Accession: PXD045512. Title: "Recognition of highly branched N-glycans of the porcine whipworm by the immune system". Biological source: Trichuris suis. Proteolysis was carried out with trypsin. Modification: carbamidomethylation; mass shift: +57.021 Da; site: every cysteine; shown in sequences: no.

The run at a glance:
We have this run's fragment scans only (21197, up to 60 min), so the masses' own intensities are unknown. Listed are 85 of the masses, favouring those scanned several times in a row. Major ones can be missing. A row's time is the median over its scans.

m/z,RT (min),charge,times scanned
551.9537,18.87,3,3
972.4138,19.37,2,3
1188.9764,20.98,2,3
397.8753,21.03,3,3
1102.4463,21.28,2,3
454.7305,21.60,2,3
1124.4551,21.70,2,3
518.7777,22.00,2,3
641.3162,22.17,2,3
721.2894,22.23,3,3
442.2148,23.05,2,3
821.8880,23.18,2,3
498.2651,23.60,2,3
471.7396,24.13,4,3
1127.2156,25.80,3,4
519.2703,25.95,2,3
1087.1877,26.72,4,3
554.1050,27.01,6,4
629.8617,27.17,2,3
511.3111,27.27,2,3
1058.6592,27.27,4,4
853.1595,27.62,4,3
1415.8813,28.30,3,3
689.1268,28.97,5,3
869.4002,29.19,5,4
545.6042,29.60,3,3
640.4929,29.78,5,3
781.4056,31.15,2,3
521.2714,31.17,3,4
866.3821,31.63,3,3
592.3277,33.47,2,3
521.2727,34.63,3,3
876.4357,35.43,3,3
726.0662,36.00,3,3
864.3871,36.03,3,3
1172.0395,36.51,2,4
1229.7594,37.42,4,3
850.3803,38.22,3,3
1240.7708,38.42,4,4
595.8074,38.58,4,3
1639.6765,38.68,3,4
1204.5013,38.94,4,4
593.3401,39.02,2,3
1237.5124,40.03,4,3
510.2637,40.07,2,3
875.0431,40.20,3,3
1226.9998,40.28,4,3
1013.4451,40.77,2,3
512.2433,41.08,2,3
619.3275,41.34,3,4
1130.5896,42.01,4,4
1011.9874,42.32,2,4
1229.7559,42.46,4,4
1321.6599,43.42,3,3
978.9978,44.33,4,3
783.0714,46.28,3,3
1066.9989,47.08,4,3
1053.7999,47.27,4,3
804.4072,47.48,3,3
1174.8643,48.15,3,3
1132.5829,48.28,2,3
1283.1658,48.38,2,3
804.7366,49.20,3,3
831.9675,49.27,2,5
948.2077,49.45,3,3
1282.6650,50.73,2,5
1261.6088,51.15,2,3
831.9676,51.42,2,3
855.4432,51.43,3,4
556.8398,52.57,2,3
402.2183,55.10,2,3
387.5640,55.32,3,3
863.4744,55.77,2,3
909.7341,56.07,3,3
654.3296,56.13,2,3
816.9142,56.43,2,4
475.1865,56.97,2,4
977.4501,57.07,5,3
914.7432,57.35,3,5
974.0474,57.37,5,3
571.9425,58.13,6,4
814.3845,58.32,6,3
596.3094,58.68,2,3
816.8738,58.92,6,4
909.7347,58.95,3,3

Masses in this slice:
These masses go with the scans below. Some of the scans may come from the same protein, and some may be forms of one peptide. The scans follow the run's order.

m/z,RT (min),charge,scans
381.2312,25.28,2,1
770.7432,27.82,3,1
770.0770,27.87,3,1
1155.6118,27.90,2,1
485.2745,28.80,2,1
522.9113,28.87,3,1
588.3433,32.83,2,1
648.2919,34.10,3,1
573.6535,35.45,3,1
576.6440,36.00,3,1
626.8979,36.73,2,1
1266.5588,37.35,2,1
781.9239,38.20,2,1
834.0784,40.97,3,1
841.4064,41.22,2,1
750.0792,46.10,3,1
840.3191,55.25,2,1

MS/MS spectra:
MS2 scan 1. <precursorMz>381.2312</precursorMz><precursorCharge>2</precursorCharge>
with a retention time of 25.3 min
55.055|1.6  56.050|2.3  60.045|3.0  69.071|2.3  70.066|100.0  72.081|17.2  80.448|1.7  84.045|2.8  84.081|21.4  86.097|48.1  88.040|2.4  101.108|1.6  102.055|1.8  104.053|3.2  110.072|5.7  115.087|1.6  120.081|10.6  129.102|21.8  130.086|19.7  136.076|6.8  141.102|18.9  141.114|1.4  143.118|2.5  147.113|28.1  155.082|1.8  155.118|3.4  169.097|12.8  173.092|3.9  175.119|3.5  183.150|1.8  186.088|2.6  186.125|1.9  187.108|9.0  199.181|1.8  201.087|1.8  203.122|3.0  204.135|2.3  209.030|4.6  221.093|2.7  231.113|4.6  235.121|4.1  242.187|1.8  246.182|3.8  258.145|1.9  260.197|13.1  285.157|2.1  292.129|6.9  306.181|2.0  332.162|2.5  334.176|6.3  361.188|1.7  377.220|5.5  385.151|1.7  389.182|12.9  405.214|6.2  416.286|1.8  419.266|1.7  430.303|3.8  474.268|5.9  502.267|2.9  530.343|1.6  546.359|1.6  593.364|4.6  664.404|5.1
Ranked matches:
1. PAYGIIK	99%
From: Major sperm protein (M514_09217, A0A085NLB3)
What each peak is:
147.11,y1
260.20,y2
430.30,y4
593.36,y5
664.40,y6
169.10,b2
332.16,b3
389.18,b4
502.27,b5
129.10,y1-18
130.09,y1-17
242.19,y2-18
141.10,a2
361.19,a4
474.27,a5
221.09,int(YG)
292.13,int(AYG)
334.18,int(YGI)
405.21,int(AYGI)
70.07,Imm-P
84.08,Imm-K-17
86.10,Imm-L/I
101.11,Imm-K
136.08,Imm-Y

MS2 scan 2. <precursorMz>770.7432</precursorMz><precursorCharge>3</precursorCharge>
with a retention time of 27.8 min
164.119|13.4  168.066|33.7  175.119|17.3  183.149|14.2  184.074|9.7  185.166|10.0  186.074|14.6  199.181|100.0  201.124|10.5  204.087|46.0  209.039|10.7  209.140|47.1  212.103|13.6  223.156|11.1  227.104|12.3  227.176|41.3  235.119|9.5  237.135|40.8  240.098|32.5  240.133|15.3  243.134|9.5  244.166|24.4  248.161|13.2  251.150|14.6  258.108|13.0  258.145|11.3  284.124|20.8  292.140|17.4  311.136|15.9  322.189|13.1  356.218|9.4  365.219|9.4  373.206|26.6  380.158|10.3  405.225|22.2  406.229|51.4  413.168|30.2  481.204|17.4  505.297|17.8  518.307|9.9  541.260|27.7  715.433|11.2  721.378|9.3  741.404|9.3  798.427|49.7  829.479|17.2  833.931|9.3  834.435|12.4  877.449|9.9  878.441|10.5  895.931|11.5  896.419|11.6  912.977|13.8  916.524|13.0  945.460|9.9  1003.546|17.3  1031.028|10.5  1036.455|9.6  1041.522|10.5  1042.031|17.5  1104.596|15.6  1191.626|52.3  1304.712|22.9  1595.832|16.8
Ranked matches:
1. IIEQASAPGHLSTSSGGPLVGTTK as its M+2 isotope	95%
From: Calcyclin-binding protein (M513_10415, A0A085NIJ6)
What each peak is:
248.16,y2
406.23,y4
505.30,y5
715.43,y7
829.48,y9
916.52,y10
1003.55,y11
1104.60,y12
1191.63,y13
1304.71,y14
721.38,y15^2
1595.83,y17
798.43,y17^2
833.93,y18^2
877.45,y19^2
912.98,y20^2
1041.52,y22^2
227.18,b2
356.22,b3
1031.03,b22^2
199.18,a2
201.12,int(LS)
212.10,int(GGP)
223.16,int(HL-28)
240.10,int(EQ-18)
240.13,int(VGT-18)
243.13,int(IE)
251.15,int(HL)
258.11,int(EQ)
258.15,int(VGT)
292.14,int(PGH)
405.23,int(PGHL)
834.44,y18^2 13C
1042.03,y22^2 13C

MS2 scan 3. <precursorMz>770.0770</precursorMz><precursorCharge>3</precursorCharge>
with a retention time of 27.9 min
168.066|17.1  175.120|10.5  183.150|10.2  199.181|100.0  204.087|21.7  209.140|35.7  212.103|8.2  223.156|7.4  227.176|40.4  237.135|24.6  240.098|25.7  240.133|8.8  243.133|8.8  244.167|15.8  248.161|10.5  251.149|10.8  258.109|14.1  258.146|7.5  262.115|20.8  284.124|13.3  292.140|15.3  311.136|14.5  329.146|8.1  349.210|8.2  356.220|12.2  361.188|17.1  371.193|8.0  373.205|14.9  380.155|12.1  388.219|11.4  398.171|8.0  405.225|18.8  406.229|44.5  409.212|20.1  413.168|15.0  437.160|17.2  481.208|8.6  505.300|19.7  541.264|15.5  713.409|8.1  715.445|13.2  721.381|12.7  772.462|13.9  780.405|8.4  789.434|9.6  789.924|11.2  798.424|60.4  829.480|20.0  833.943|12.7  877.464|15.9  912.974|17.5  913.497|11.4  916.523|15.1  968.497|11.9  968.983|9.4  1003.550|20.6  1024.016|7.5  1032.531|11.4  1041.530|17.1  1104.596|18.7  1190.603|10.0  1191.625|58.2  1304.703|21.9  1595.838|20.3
Ranked matches:
1. IIEQASAPGHLSTSSGGPLVGTTK	99%
From: Calcyclin-binding protein (M513_10415, A0A085NIJ6)
What each peak is:
248.16,y2
349.21,y3
406.23,y4
505.30,y5
715.45,y7
772.46,y8
829.48,y9
916.52,y10
1003.55,y11
1104.60,y12
1191.63,y13
1304.70,y14
721.38,y15^2
1595.84,y17
798.42,y17^2
833.94,y18^2
877.46,y19^2
912.97,y20^2
1041.53,y22^2
227.18,b2
356.22,b3
388.22,y4-18
789.92,y17-17^2
968.50,y21-17^2
1032.53,y22-18^2
199.18,a2
212.10,int(GGP)
223.16,int(HL-28)
240.10,int(EQ-18)
240.13,int(VGT-18)
243.13,int(IE)
251.15,int(HL)
258.11,int(EQ)
258.15,int(VGT)
292.14,int(PGH)
311.14,int(EQA-18)
329.15,int(EQA)
371.19,int(IEQ)
405.23,int(PGHL)

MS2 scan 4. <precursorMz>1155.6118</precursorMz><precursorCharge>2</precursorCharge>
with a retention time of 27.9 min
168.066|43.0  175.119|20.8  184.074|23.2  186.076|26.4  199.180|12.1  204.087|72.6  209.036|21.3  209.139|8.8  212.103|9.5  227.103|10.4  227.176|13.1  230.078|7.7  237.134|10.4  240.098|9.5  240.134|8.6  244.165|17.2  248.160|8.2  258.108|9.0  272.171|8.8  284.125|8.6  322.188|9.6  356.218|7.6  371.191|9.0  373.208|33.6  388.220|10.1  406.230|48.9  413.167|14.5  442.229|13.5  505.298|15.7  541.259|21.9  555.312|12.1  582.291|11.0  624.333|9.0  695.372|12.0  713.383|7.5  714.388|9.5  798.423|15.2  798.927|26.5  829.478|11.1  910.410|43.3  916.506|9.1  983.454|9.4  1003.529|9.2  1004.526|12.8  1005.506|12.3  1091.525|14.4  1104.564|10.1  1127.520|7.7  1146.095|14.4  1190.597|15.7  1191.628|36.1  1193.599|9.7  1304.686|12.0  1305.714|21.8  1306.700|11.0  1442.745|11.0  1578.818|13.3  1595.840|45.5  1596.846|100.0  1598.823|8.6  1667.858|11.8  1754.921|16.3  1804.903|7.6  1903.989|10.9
Ranked matches:
1. IIEQASAPGHLSTSSGGPLVGTTK as its M+2 isotope	99%
From: Calcyclin-binding protein (M513_10415, A0A085NIJ6)
What each peak is:
248.16,y2
406.23,y4
505.30,y5
829.48,y9
916.51,y10
1191.63,y13
1595.84,y17
798.42,y17^2
227.18,b2
356.22,b3
555.31,b5
713.38,b7
388.22,y4-18
1578.82,y17-17
624.33,b6-18
695.37,b7-18
199.18,a2
1146.10,precursor-17^2
212.10,int(GGP)
371.19,int(IEQ)
442.23,int(IEQA)
714.39,b7 13C
798.93,y17^2 13C
1596.85,y17 13C

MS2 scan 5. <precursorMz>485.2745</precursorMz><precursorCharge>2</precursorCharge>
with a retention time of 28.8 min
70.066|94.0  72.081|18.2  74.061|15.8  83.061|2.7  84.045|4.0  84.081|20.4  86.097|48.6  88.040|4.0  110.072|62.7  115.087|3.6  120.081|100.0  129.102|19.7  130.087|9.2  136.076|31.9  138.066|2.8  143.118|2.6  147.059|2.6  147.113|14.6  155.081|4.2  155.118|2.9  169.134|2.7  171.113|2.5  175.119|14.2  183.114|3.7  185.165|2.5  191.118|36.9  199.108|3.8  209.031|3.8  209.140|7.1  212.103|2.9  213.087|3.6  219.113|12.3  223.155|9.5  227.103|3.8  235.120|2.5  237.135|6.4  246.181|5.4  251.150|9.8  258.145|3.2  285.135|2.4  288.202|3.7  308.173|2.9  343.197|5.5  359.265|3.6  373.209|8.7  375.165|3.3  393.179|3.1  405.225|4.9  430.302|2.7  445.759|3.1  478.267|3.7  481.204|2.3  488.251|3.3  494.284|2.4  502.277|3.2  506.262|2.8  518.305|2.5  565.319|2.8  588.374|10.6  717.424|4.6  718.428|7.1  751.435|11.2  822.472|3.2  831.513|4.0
Ranked matches:
1. FAYGTALVK	99%
From: transketolase (M513_08991, A0A085LYV6)
What each peak is:
147.11,y1
246.18,y2
359.27,y3
430.30,y4
588.37,y6
751.44,y7
822.47,y8
219.11,b2
129.10,y1-18
130.09,y1-17
191.12,a2
343.20,int(GTAL)
393.18,int(AYGT)
72.08,Imm-V
74.06,Imm-T
84.08,Imm-K-17
86.10,Imm-L/I
120.08,Imm-F
136.08,Imm-Y

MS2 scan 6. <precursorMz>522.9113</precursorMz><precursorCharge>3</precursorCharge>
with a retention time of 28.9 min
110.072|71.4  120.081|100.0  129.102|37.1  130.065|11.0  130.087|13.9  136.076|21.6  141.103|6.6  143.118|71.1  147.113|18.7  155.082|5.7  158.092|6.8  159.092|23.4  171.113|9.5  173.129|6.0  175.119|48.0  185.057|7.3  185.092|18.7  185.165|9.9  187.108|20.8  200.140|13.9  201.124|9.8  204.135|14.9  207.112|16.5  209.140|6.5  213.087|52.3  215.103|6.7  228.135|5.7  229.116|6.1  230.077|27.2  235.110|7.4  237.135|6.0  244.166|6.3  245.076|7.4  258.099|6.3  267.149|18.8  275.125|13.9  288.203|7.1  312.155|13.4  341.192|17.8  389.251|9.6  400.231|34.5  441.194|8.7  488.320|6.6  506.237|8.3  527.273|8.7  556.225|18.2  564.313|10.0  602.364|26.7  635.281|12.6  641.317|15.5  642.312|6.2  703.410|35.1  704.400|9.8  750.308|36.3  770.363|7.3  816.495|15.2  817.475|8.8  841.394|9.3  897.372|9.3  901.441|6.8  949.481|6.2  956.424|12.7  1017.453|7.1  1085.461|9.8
Ranked matches:
1. GIPDVEDAENWHGK	99%
From: transketolase (M513_08991, A0A085LYV6)
What each peak is:
147.11,y1
204.14,y2
341.19,y3
527.27,y4
641.32,y5
770.36,y6
841.39,y7
956.42,y8
1085.46,y9
171.11,b2
129.10,y1-18
130.09,y1-17
187.11,y2-17
143.12,a2
312.16,int(PDV)
556.23,int(PDVED)
110.07,Imm-H
159.09,Imm-W

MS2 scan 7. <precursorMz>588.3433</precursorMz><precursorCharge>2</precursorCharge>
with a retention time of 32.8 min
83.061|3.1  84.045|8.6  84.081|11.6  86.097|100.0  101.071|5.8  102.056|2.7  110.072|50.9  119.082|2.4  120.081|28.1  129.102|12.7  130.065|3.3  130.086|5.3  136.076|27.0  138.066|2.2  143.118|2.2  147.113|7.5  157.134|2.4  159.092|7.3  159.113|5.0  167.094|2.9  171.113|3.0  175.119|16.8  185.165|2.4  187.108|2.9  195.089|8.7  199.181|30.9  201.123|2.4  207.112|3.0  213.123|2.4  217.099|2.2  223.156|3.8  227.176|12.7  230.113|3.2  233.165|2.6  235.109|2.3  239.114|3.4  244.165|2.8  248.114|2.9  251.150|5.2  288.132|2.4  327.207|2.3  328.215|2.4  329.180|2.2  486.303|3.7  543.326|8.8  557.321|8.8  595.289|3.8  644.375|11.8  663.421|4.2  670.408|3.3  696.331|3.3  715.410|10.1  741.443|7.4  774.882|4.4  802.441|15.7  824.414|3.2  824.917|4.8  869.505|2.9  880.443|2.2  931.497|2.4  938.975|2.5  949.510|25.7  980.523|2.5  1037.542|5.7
Ranked matches:
1. LIFSATGPLTR	99%
From: Cytosol aminopeptidase domain-containing protein (M513_08539, A0A085NDY9)
What each peak is:
175.12,y1
486.30,y4
543.33,y5
644.38,y6
715.41,y7
802.44,y8
949.51,y9
227.18,b2
931.50,y9-18
199.18,a2
207.11,int(FS-28)
217.10,int(FS-18)
230.11,int(ATG)
235.11,int(FS)
86.10,Imm-L/I
120.08,Imm-F
Further peaks fit a co-eluting peptide: SGYQALPWVR (2+), giving y4 557.32, y5 670.41, y6 741.44, y7 869.51

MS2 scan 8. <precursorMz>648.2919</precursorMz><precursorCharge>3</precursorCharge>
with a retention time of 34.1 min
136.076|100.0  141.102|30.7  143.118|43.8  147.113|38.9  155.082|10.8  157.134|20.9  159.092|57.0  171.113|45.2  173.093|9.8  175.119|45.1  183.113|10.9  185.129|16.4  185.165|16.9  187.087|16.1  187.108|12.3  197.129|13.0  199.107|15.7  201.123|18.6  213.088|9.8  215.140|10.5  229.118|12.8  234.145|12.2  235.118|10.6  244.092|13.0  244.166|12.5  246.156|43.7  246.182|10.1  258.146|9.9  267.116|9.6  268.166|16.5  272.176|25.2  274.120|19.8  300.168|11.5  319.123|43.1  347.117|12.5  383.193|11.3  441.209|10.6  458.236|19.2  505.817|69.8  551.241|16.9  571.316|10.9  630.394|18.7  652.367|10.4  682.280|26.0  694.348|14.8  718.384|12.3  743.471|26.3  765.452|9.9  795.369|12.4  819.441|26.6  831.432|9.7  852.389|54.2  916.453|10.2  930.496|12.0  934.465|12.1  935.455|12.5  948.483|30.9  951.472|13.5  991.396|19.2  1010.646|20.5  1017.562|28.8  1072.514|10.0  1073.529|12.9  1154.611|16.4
Ranked matches:
1. FDKTDDDPGVGLMNMMR as its M+1 isotope	90%
From: Calcyclin-binding protein (M513_10415, A0A085NIJ6)
What each peak is:
175.12,y1
551.24,y4
682.28,y5
795.37,y6
852.39,y7
951.47,y8
991.40,b9

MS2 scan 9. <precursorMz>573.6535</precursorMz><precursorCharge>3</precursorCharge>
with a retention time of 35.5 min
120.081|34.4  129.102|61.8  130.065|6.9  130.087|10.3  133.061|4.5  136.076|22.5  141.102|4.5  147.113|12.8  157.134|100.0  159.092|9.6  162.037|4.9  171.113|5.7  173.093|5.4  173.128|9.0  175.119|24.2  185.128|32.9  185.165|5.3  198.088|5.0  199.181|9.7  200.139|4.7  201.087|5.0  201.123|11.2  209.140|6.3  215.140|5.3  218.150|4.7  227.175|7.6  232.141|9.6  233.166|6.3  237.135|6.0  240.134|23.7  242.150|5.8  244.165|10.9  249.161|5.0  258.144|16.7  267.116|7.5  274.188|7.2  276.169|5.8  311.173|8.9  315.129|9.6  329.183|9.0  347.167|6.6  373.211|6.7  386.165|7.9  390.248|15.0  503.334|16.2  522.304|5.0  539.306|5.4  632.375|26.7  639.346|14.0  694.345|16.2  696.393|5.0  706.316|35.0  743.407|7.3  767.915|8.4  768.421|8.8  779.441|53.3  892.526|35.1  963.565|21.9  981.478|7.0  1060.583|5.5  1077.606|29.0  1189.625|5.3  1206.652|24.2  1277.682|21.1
Ranked matches:
1. ALGSIAENALFEISKR	99%
From: transketolase (M513_08991, A0A085LYV6)
What each peak is:
175.12,y1
390.25,y3
503.33,y4
632.38,y5
779.44,y6
892.53,y7
963.57,y8
1077.61,y9
539.31,y9^2
1206.65,y10
1277.68,y11
639.35,y11^2
767.92,y14^2
185.13,b2
242.15,b3
329.18,b4
1060.58,y9-17
1189.63,y10-17
311.17,b4-18
157.13,a2
171.11,int(LG)
173.09,int(AE-28)
173.13,int(SI-28)
201.09,int(AE)
201.12,int(SI)
240.13,int(LGS-18)
258.14,int(LGS)
315.13,int(AEN)
386.17,int(AENA)
120.08,Imm-F
768.42,y14^2 13C

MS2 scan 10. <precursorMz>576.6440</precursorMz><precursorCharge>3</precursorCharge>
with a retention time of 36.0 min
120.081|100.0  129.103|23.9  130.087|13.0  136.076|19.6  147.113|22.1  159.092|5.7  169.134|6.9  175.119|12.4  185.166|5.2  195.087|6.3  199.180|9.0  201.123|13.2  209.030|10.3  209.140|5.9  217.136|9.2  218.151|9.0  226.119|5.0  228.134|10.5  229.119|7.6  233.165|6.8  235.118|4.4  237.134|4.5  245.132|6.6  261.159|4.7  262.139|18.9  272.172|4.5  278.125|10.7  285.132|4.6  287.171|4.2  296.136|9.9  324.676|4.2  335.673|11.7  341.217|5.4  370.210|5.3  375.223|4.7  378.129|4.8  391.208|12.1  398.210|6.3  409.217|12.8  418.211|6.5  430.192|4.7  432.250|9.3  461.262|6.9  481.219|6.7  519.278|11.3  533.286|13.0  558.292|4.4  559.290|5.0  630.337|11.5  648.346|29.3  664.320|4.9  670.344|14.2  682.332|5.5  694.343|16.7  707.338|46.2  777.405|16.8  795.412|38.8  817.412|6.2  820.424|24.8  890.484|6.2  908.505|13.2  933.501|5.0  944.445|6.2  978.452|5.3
Ranked matches:
1. GHTIPAAFLIMGSGLDK	99%
From: Cytosol aminopeptidase domain-containing protein (M513_08539, A0A085NDY9)
What each peak is:
147.11,y1
262.14,y2
375.22,y3
432.25,y4
519.28,y5
707.34,y7
820.42,y8
933.50,y9
195.09,b2
296.14,b3
409.22,b4
648.35,b7
324.68,b7^2
795.41,b8
398.21,b8^2
908.51,b9
129.10,y1-18
130.09,y1-17
558.29,y6-18
278.13,b3-18
391.21,b4-18
630.34,b7-18
777.41,b8-18
890.48,b9-18
201.12,int(LD-28)
217.14,int(IM-28)
229.12,int(LD)
233.17,int(FL-28)
245.13,int(IM)
261.16,int(FL)
120.08,Imm-F

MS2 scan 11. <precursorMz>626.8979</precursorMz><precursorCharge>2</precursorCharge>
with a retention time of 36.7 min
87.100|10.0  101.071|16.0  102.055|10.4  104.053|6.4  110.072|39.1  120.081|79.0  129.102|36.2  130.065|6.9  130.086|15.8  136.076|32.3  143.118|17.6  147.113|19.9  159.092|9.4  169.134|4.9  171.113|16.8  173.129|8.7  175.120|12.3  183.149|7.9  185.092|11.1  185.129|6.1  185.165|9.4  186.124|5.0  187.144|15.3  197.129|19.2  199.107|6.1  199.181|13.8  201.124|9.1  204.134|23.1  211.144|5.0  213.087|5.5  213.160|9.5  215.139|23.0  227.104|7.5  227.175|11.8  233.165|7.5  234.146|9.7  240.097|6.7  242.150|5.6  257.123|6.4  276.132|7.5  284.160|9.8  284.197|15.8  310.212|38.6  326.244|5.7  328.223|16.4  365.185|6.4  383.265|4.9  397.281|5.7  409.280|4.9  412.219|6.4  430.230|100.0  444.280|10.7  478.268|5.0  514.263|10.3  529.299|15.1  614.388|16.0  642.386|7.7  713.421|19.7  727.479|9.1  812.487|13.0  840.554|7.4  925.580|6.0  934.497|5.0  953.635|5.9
Ranked matches:
1. LTILVAIVPEGK	99%
From: Major sperm protein (M514_09217, A0A085NLB3)
What each peak is:
147.11,y1
204.13,y2
430.23,y4
529.30,y5
642.39,y6
713.42,y7
812.49,y8
925.58,y9
215.14,b2
328.22,b3
129.10,y1-18
130.09,y1-17
186.12,y2-18
412.22,y4-18
197.13,b2-18
310.21,b3-18
187.14,a2
284.20,int(LVA)
326.24,int(ILV)
383.27,int(VAIV)
397.28,int(ILVA)
102.06,Imm-E

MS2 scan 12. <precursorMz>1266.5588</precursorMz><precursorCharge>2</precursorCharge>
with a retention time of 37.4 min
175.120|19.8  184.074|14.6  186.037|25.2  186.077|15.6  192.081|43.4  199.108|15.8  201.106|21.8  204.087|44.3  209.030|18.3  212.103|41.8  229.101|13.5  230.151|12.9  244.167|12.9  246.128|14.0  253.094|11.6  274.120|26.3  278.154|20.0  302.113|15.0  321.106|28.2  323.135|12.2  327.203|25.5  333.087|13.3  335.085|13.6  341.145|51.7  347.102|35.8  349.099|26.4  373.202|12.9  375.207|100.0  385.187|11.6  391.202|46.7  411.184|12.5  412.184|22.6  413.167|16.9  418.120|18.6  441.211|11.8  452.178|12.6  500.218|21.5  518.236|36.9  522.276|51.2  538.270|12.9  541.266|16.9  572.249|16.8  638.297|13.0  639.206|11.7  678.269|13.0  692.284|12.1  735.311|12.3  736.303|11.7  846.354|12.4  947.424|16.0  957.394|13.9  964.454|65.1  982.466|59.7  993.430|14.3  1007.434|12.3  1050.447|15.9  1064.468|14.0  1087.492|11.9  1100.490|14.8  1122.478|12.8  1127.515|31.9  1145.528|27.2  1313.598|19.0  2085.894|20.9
Ranked matches: unassigned

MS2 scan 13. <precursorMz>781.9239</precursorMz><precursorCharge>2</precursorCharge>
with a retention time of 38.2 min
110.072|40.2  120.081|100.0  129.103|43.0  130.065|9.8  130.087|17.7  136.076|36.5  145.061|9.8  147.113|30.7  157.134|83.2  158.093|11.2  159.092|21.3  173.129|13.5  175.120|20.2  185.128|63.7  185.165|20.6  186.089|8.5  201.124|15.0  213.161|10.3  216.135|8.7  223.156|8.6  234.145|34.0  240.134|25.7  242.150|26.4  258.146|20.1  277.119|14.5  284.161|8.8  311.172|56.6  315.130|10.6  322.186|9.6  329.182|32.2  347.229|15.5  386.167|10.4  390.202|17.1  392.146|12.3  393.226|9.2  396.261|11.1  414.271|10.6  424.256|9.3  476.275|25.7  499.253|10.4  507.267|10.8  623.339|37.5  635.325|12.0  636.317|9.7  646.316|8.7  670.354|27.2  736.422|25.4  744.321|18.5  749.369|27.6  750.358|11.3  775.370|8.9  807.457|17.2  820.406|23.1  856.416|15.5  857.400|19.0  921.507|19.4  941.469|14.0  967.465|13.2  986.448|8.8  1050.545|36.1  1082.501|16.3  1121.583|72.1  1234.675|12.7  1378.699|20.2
Relative to scan 9, this peptide measures about 156.11 Da lighter. Shared peaks include scan 9's b2, b3 and b4. Moved by the same mass: scan 9's y3 to 234.15 (y2 here), y4 to 347.23 (y3 here), y5 to 476.28 (y4 here), y6 to 623.34 (y5 here), y7 to 736.42 (y6 here).
Ranked matches:
1. ALGSIAENALFEISK	99%
From: transketolase (M513_08991, A0A085LYV6)
What each peak is:
147.11,y1
234.15,y2
347.23,y3
476.28,y4
623.34,y5
736.42,y6
807.46,y7
921.51,y8
1050.55,y9
1121.58,y10
1234.68,y11
185.13,b2
242.15,b3
329.18,b4
129.10,y1-18
130.09,y1-17
216.14,y2-18
311.17,b4-18
424.26,b5-18
157.13,a2
145.06,int(GS)
158.09,int(NA-28)
173.13,int(SI-28)
186.09,int(NA)
201.12,int(SI)
240.13,int(LGS-18)
258.15,int(LGS)
277.12,int(FE)
315.13,int(AEN)
386.17,int(AENA)
390.20,int(LFE)
120.08,Imm-F

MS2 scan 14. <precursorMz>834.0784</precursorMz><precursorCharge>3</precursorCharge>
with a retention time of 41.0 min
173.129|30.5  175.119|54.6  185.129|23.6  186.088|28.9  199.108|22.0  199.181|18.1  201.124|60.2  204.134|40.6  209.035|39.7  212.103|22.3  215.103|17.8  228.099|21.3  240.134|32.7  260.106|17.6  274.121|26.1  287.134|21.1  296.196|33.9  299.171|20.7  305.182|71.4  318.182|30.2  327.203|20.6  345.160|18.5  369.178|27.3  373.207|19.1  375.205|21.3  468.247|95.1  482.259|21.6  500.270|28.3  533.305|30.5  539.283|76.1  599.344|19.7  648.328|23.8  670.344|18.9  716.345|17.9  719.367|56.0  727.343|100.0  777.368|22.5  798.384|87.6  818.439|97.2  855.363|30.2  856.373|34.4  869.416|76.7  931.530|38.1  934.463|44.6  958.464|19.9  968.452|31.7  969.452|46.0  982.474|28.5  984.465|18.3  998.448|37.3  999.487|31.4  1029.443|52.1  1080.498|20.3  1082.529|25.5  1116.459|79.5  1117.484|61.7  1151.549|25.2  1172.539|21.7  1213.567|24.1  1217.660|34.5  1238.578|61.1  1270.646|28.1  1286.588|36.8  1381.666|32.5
Ranked matches:
1. LSIADVATGSLGQGLSCAAGMAYTGK as its M+1 isotope	98%
From: transketolase (M513_08991, A0A085LYV6)
What each peak is:
204.13,y2
305.18,y3
468.25,y4
539.28,y5
727.34,y7
798.38,y8
869.42,y9
1029.44,y10
1286.59,y13
201.12,b2
500.27,b5
599.34,b6
1270.65,b14
296.20,b3-18
482.26,b5-18
173.13,a2
260.11,int(AGM)
299.17,int(LGQ)

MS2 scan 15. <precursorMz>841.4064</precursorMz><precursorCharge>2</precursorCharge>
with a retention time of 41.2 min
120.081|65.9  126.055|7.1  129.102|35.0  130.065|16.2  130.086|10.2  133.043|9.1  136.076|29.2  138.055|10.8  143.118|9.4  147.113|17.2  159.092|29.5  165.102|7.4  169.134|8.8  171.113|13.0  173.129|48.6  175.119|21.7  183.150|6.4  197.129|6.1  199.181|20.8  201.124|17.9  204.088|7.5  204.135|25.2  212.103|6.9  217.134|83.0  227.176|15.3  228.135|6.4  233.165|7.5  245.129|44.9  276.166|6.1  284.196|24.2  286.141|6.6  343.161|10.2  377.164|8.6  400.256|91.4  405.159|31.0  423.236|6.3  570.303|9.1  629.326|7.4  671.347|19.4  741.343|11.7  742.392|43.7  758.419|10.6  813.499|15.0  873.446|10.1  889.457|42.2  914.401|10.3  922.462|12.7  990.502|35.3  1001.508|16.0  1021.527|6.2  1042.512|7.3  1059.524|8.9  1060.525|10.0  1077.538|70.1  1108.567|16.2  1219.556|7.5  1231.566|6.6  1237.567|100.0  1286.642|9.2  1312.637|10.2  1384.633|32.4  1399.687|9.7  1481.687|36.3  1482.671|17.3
Ranked matches:
1. TVPFCSTFATFFTR	99%
From: transketolase (M513_08991, A0A085LYV6)
What each peak is:
175.12,y1
276.17,y2
423.24,y3
570.30,y4
671.35,y5
742.39,y6
889.46,y7
990.50,y8
1077.54,y9
1237.57,y10
1384.63,y11
1481.69,y12
741.34,y12^2
201.12,b2
1059.52,y9-18
1219.56,y10-18
173.13,a2
169.13,int(VP-28)
197.13,int(VP)
217.13,int(PF-28)
245.13,int(PF)
405.16,int(PFC)
120.08,Imm-F
133.04,Imm-C(cam)
1060.53,y9-18 13C

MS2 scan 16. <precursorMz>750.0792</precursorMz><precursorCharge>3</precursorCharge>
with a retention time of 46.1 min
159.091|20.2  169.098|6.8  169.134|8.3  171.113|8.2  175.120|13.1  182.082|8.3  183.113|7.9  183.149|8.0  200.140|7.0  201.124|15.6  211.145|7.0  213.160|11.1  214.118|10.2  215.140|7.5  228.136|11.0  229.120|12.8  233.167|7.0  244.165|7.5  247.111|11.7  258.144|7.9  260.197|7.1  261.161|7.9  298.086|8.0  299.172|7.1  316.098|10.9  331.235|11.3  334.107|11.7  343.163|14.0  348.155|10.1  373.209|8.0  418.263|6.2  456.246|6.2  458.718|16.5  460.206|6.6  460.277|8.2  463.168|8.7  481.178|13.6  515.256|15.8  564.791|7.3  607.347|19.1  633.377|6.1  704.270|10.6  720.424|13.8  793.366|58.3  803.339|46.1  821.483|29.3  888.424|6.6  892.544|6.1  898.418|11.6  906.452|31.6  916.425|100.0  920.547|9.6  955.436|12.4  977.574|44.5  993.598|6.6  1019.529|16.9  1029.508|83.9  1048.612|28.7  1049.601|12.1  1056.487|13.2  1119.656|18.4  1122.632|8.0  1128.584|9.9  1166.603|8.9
Ranked matches:
1. KSDEDEVLIVAAGVTLFEAIK as its M+1 isotope	99%
From: transketolase (M513_08991, A0A085LYV6)
What each peak is:
260.20,y2
331.24,y3
460.28,y4
607.35,y5
720.42,y6
821.48,y7
920.55,y8
977.57,y9
1048.61,y10
1119.66,y11
460.21,b4
704.27,b6
803.34,b7
916.43,b8
458.72,b8^2
1029.51,b9
515.26,b9^2
1128.58,b10
564.79,b10^2
898.42,b8-18
171.11,int(VA)
183.11,int(VT-18)
201.12,int(VT)
213.16,int(VL)
215.14,int(TL)
228.14,int(AGV)
229.12,int(EV)
233.17,int(LF-28)
258.14,int(GVT)
261.16,int(LF)
299.17,int(VAAG)
348.16,int(FEA)

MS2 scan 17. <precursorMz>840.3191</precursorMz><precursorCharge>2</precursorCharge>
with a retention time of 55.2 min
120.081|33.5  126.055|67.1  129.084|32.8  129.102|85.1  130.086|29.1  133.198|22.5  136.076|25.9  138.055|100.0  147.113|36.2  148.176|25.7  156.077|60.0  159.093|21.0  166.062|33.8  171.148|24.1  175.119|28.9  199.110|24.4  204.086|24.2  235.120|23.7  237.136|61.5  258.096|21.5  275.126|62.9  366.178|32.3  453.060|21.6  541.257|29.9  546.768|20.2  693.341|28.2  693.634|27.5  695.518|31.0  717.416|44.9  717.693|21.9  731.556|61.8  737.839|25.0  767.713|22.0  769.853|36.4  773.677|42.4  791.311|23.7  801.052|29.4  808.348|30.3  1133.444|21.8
Ranked matches: no reliable match

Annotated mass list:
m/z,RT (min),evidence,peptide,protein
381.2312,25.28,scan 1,PAYGIIK,Major sperm protein (A0A085NLB3)
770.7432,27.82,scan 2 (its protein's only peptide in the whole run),IIEQASAPGHLSTSSGGPLVGTTK as its M+2 isotope,Calcyclin-binding protein (A0A085NIJ6) (rests on one peptide)
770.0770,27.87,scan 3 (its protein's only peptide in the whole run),IIEQASAPGHLSTSSGGPLVGTTK,Calcyclin-binding protein (A0A085NIJ6) (rests on one peptide)
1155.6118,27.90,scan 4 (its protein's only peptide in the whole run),IIEQASAPGHLSTSSGGPLVGTTK as its M+2 isotope,Calcyclin-binding protein (A0A085NIJ6) (rests on one peptide)
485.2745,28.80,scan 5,FAYGTALVK,transketolase (A0A085LYV6)
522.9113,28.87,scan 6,GIPDVEDAENWHGK,transketolase (A0A085LYV6)
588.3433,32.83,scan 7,LIFSATGPLTR,Cytosol aminopeptidase domain-containing protein (A0A085NDY9)
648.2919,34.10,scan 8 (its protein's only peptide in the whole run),FDKTDDDPGVGLMNMMR as its M+1 isotope,Calcyclin-binding protein (A0A085NIJ6) (rests on one peptide)
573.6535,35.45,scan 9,ALGSIAENALFEISKR,transketolase (A0A085LYV6)
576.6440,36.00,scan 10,GHTIPAAFLIMGSGLDK,Cytosol aminopeptidase domain-containing protein (A0A085NDY9)
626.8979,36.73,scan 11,LTILVAIVPEGK,Major sperm protein (A0A085NLB3)
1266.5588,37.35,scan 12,unassigned,-
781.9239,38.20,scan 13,ALGSIAENALFEISK,transketolase (A0A085LYV6)
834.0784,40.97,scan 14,LSIADVATGSLGQGLSCAAGMAYTGK as its M+1 isotope,transketolase (A0A085LYV6)
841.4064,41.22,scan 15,TVPFCSTFATFFTR,transketolase (A0A085LYV6)
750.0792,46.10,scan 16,KSDEDEVLIVAAGVTLFEAIK as its M+1 isotope,transketolase (A0A085LYV6)
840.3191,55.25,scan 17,unassigned,-

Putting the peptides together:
- Scans 1 and 11: 2 peptides of Major sperm protein (M514_09217, A0A085NLB3). These scans cover residues 503-509 and 535-546 of its 641 residues.
- Scans 2, 3, 4 and 8: 2 peptides of Calcyclin-binding protein (M513_10415, A0A085NIJ6). These scans cover residues 112-135 and 242-258 of its 291 residues.
- Scans 5, 6, 9, 13, 14, 15 and 16: 7 peptides of transketolase (M513_08991, A0A085LYV6). These scans cover residues 129-154, 264-293, 339-347, 418-431 and 533-553 of its 656 residues.
- Scans 7 and 10: 2 peptides of Cytosol aminopeptidase domain-containing protein (M513_08539, A0A085NDY9). These scans cover residues 270-280 and 658-674 of its 741 residues.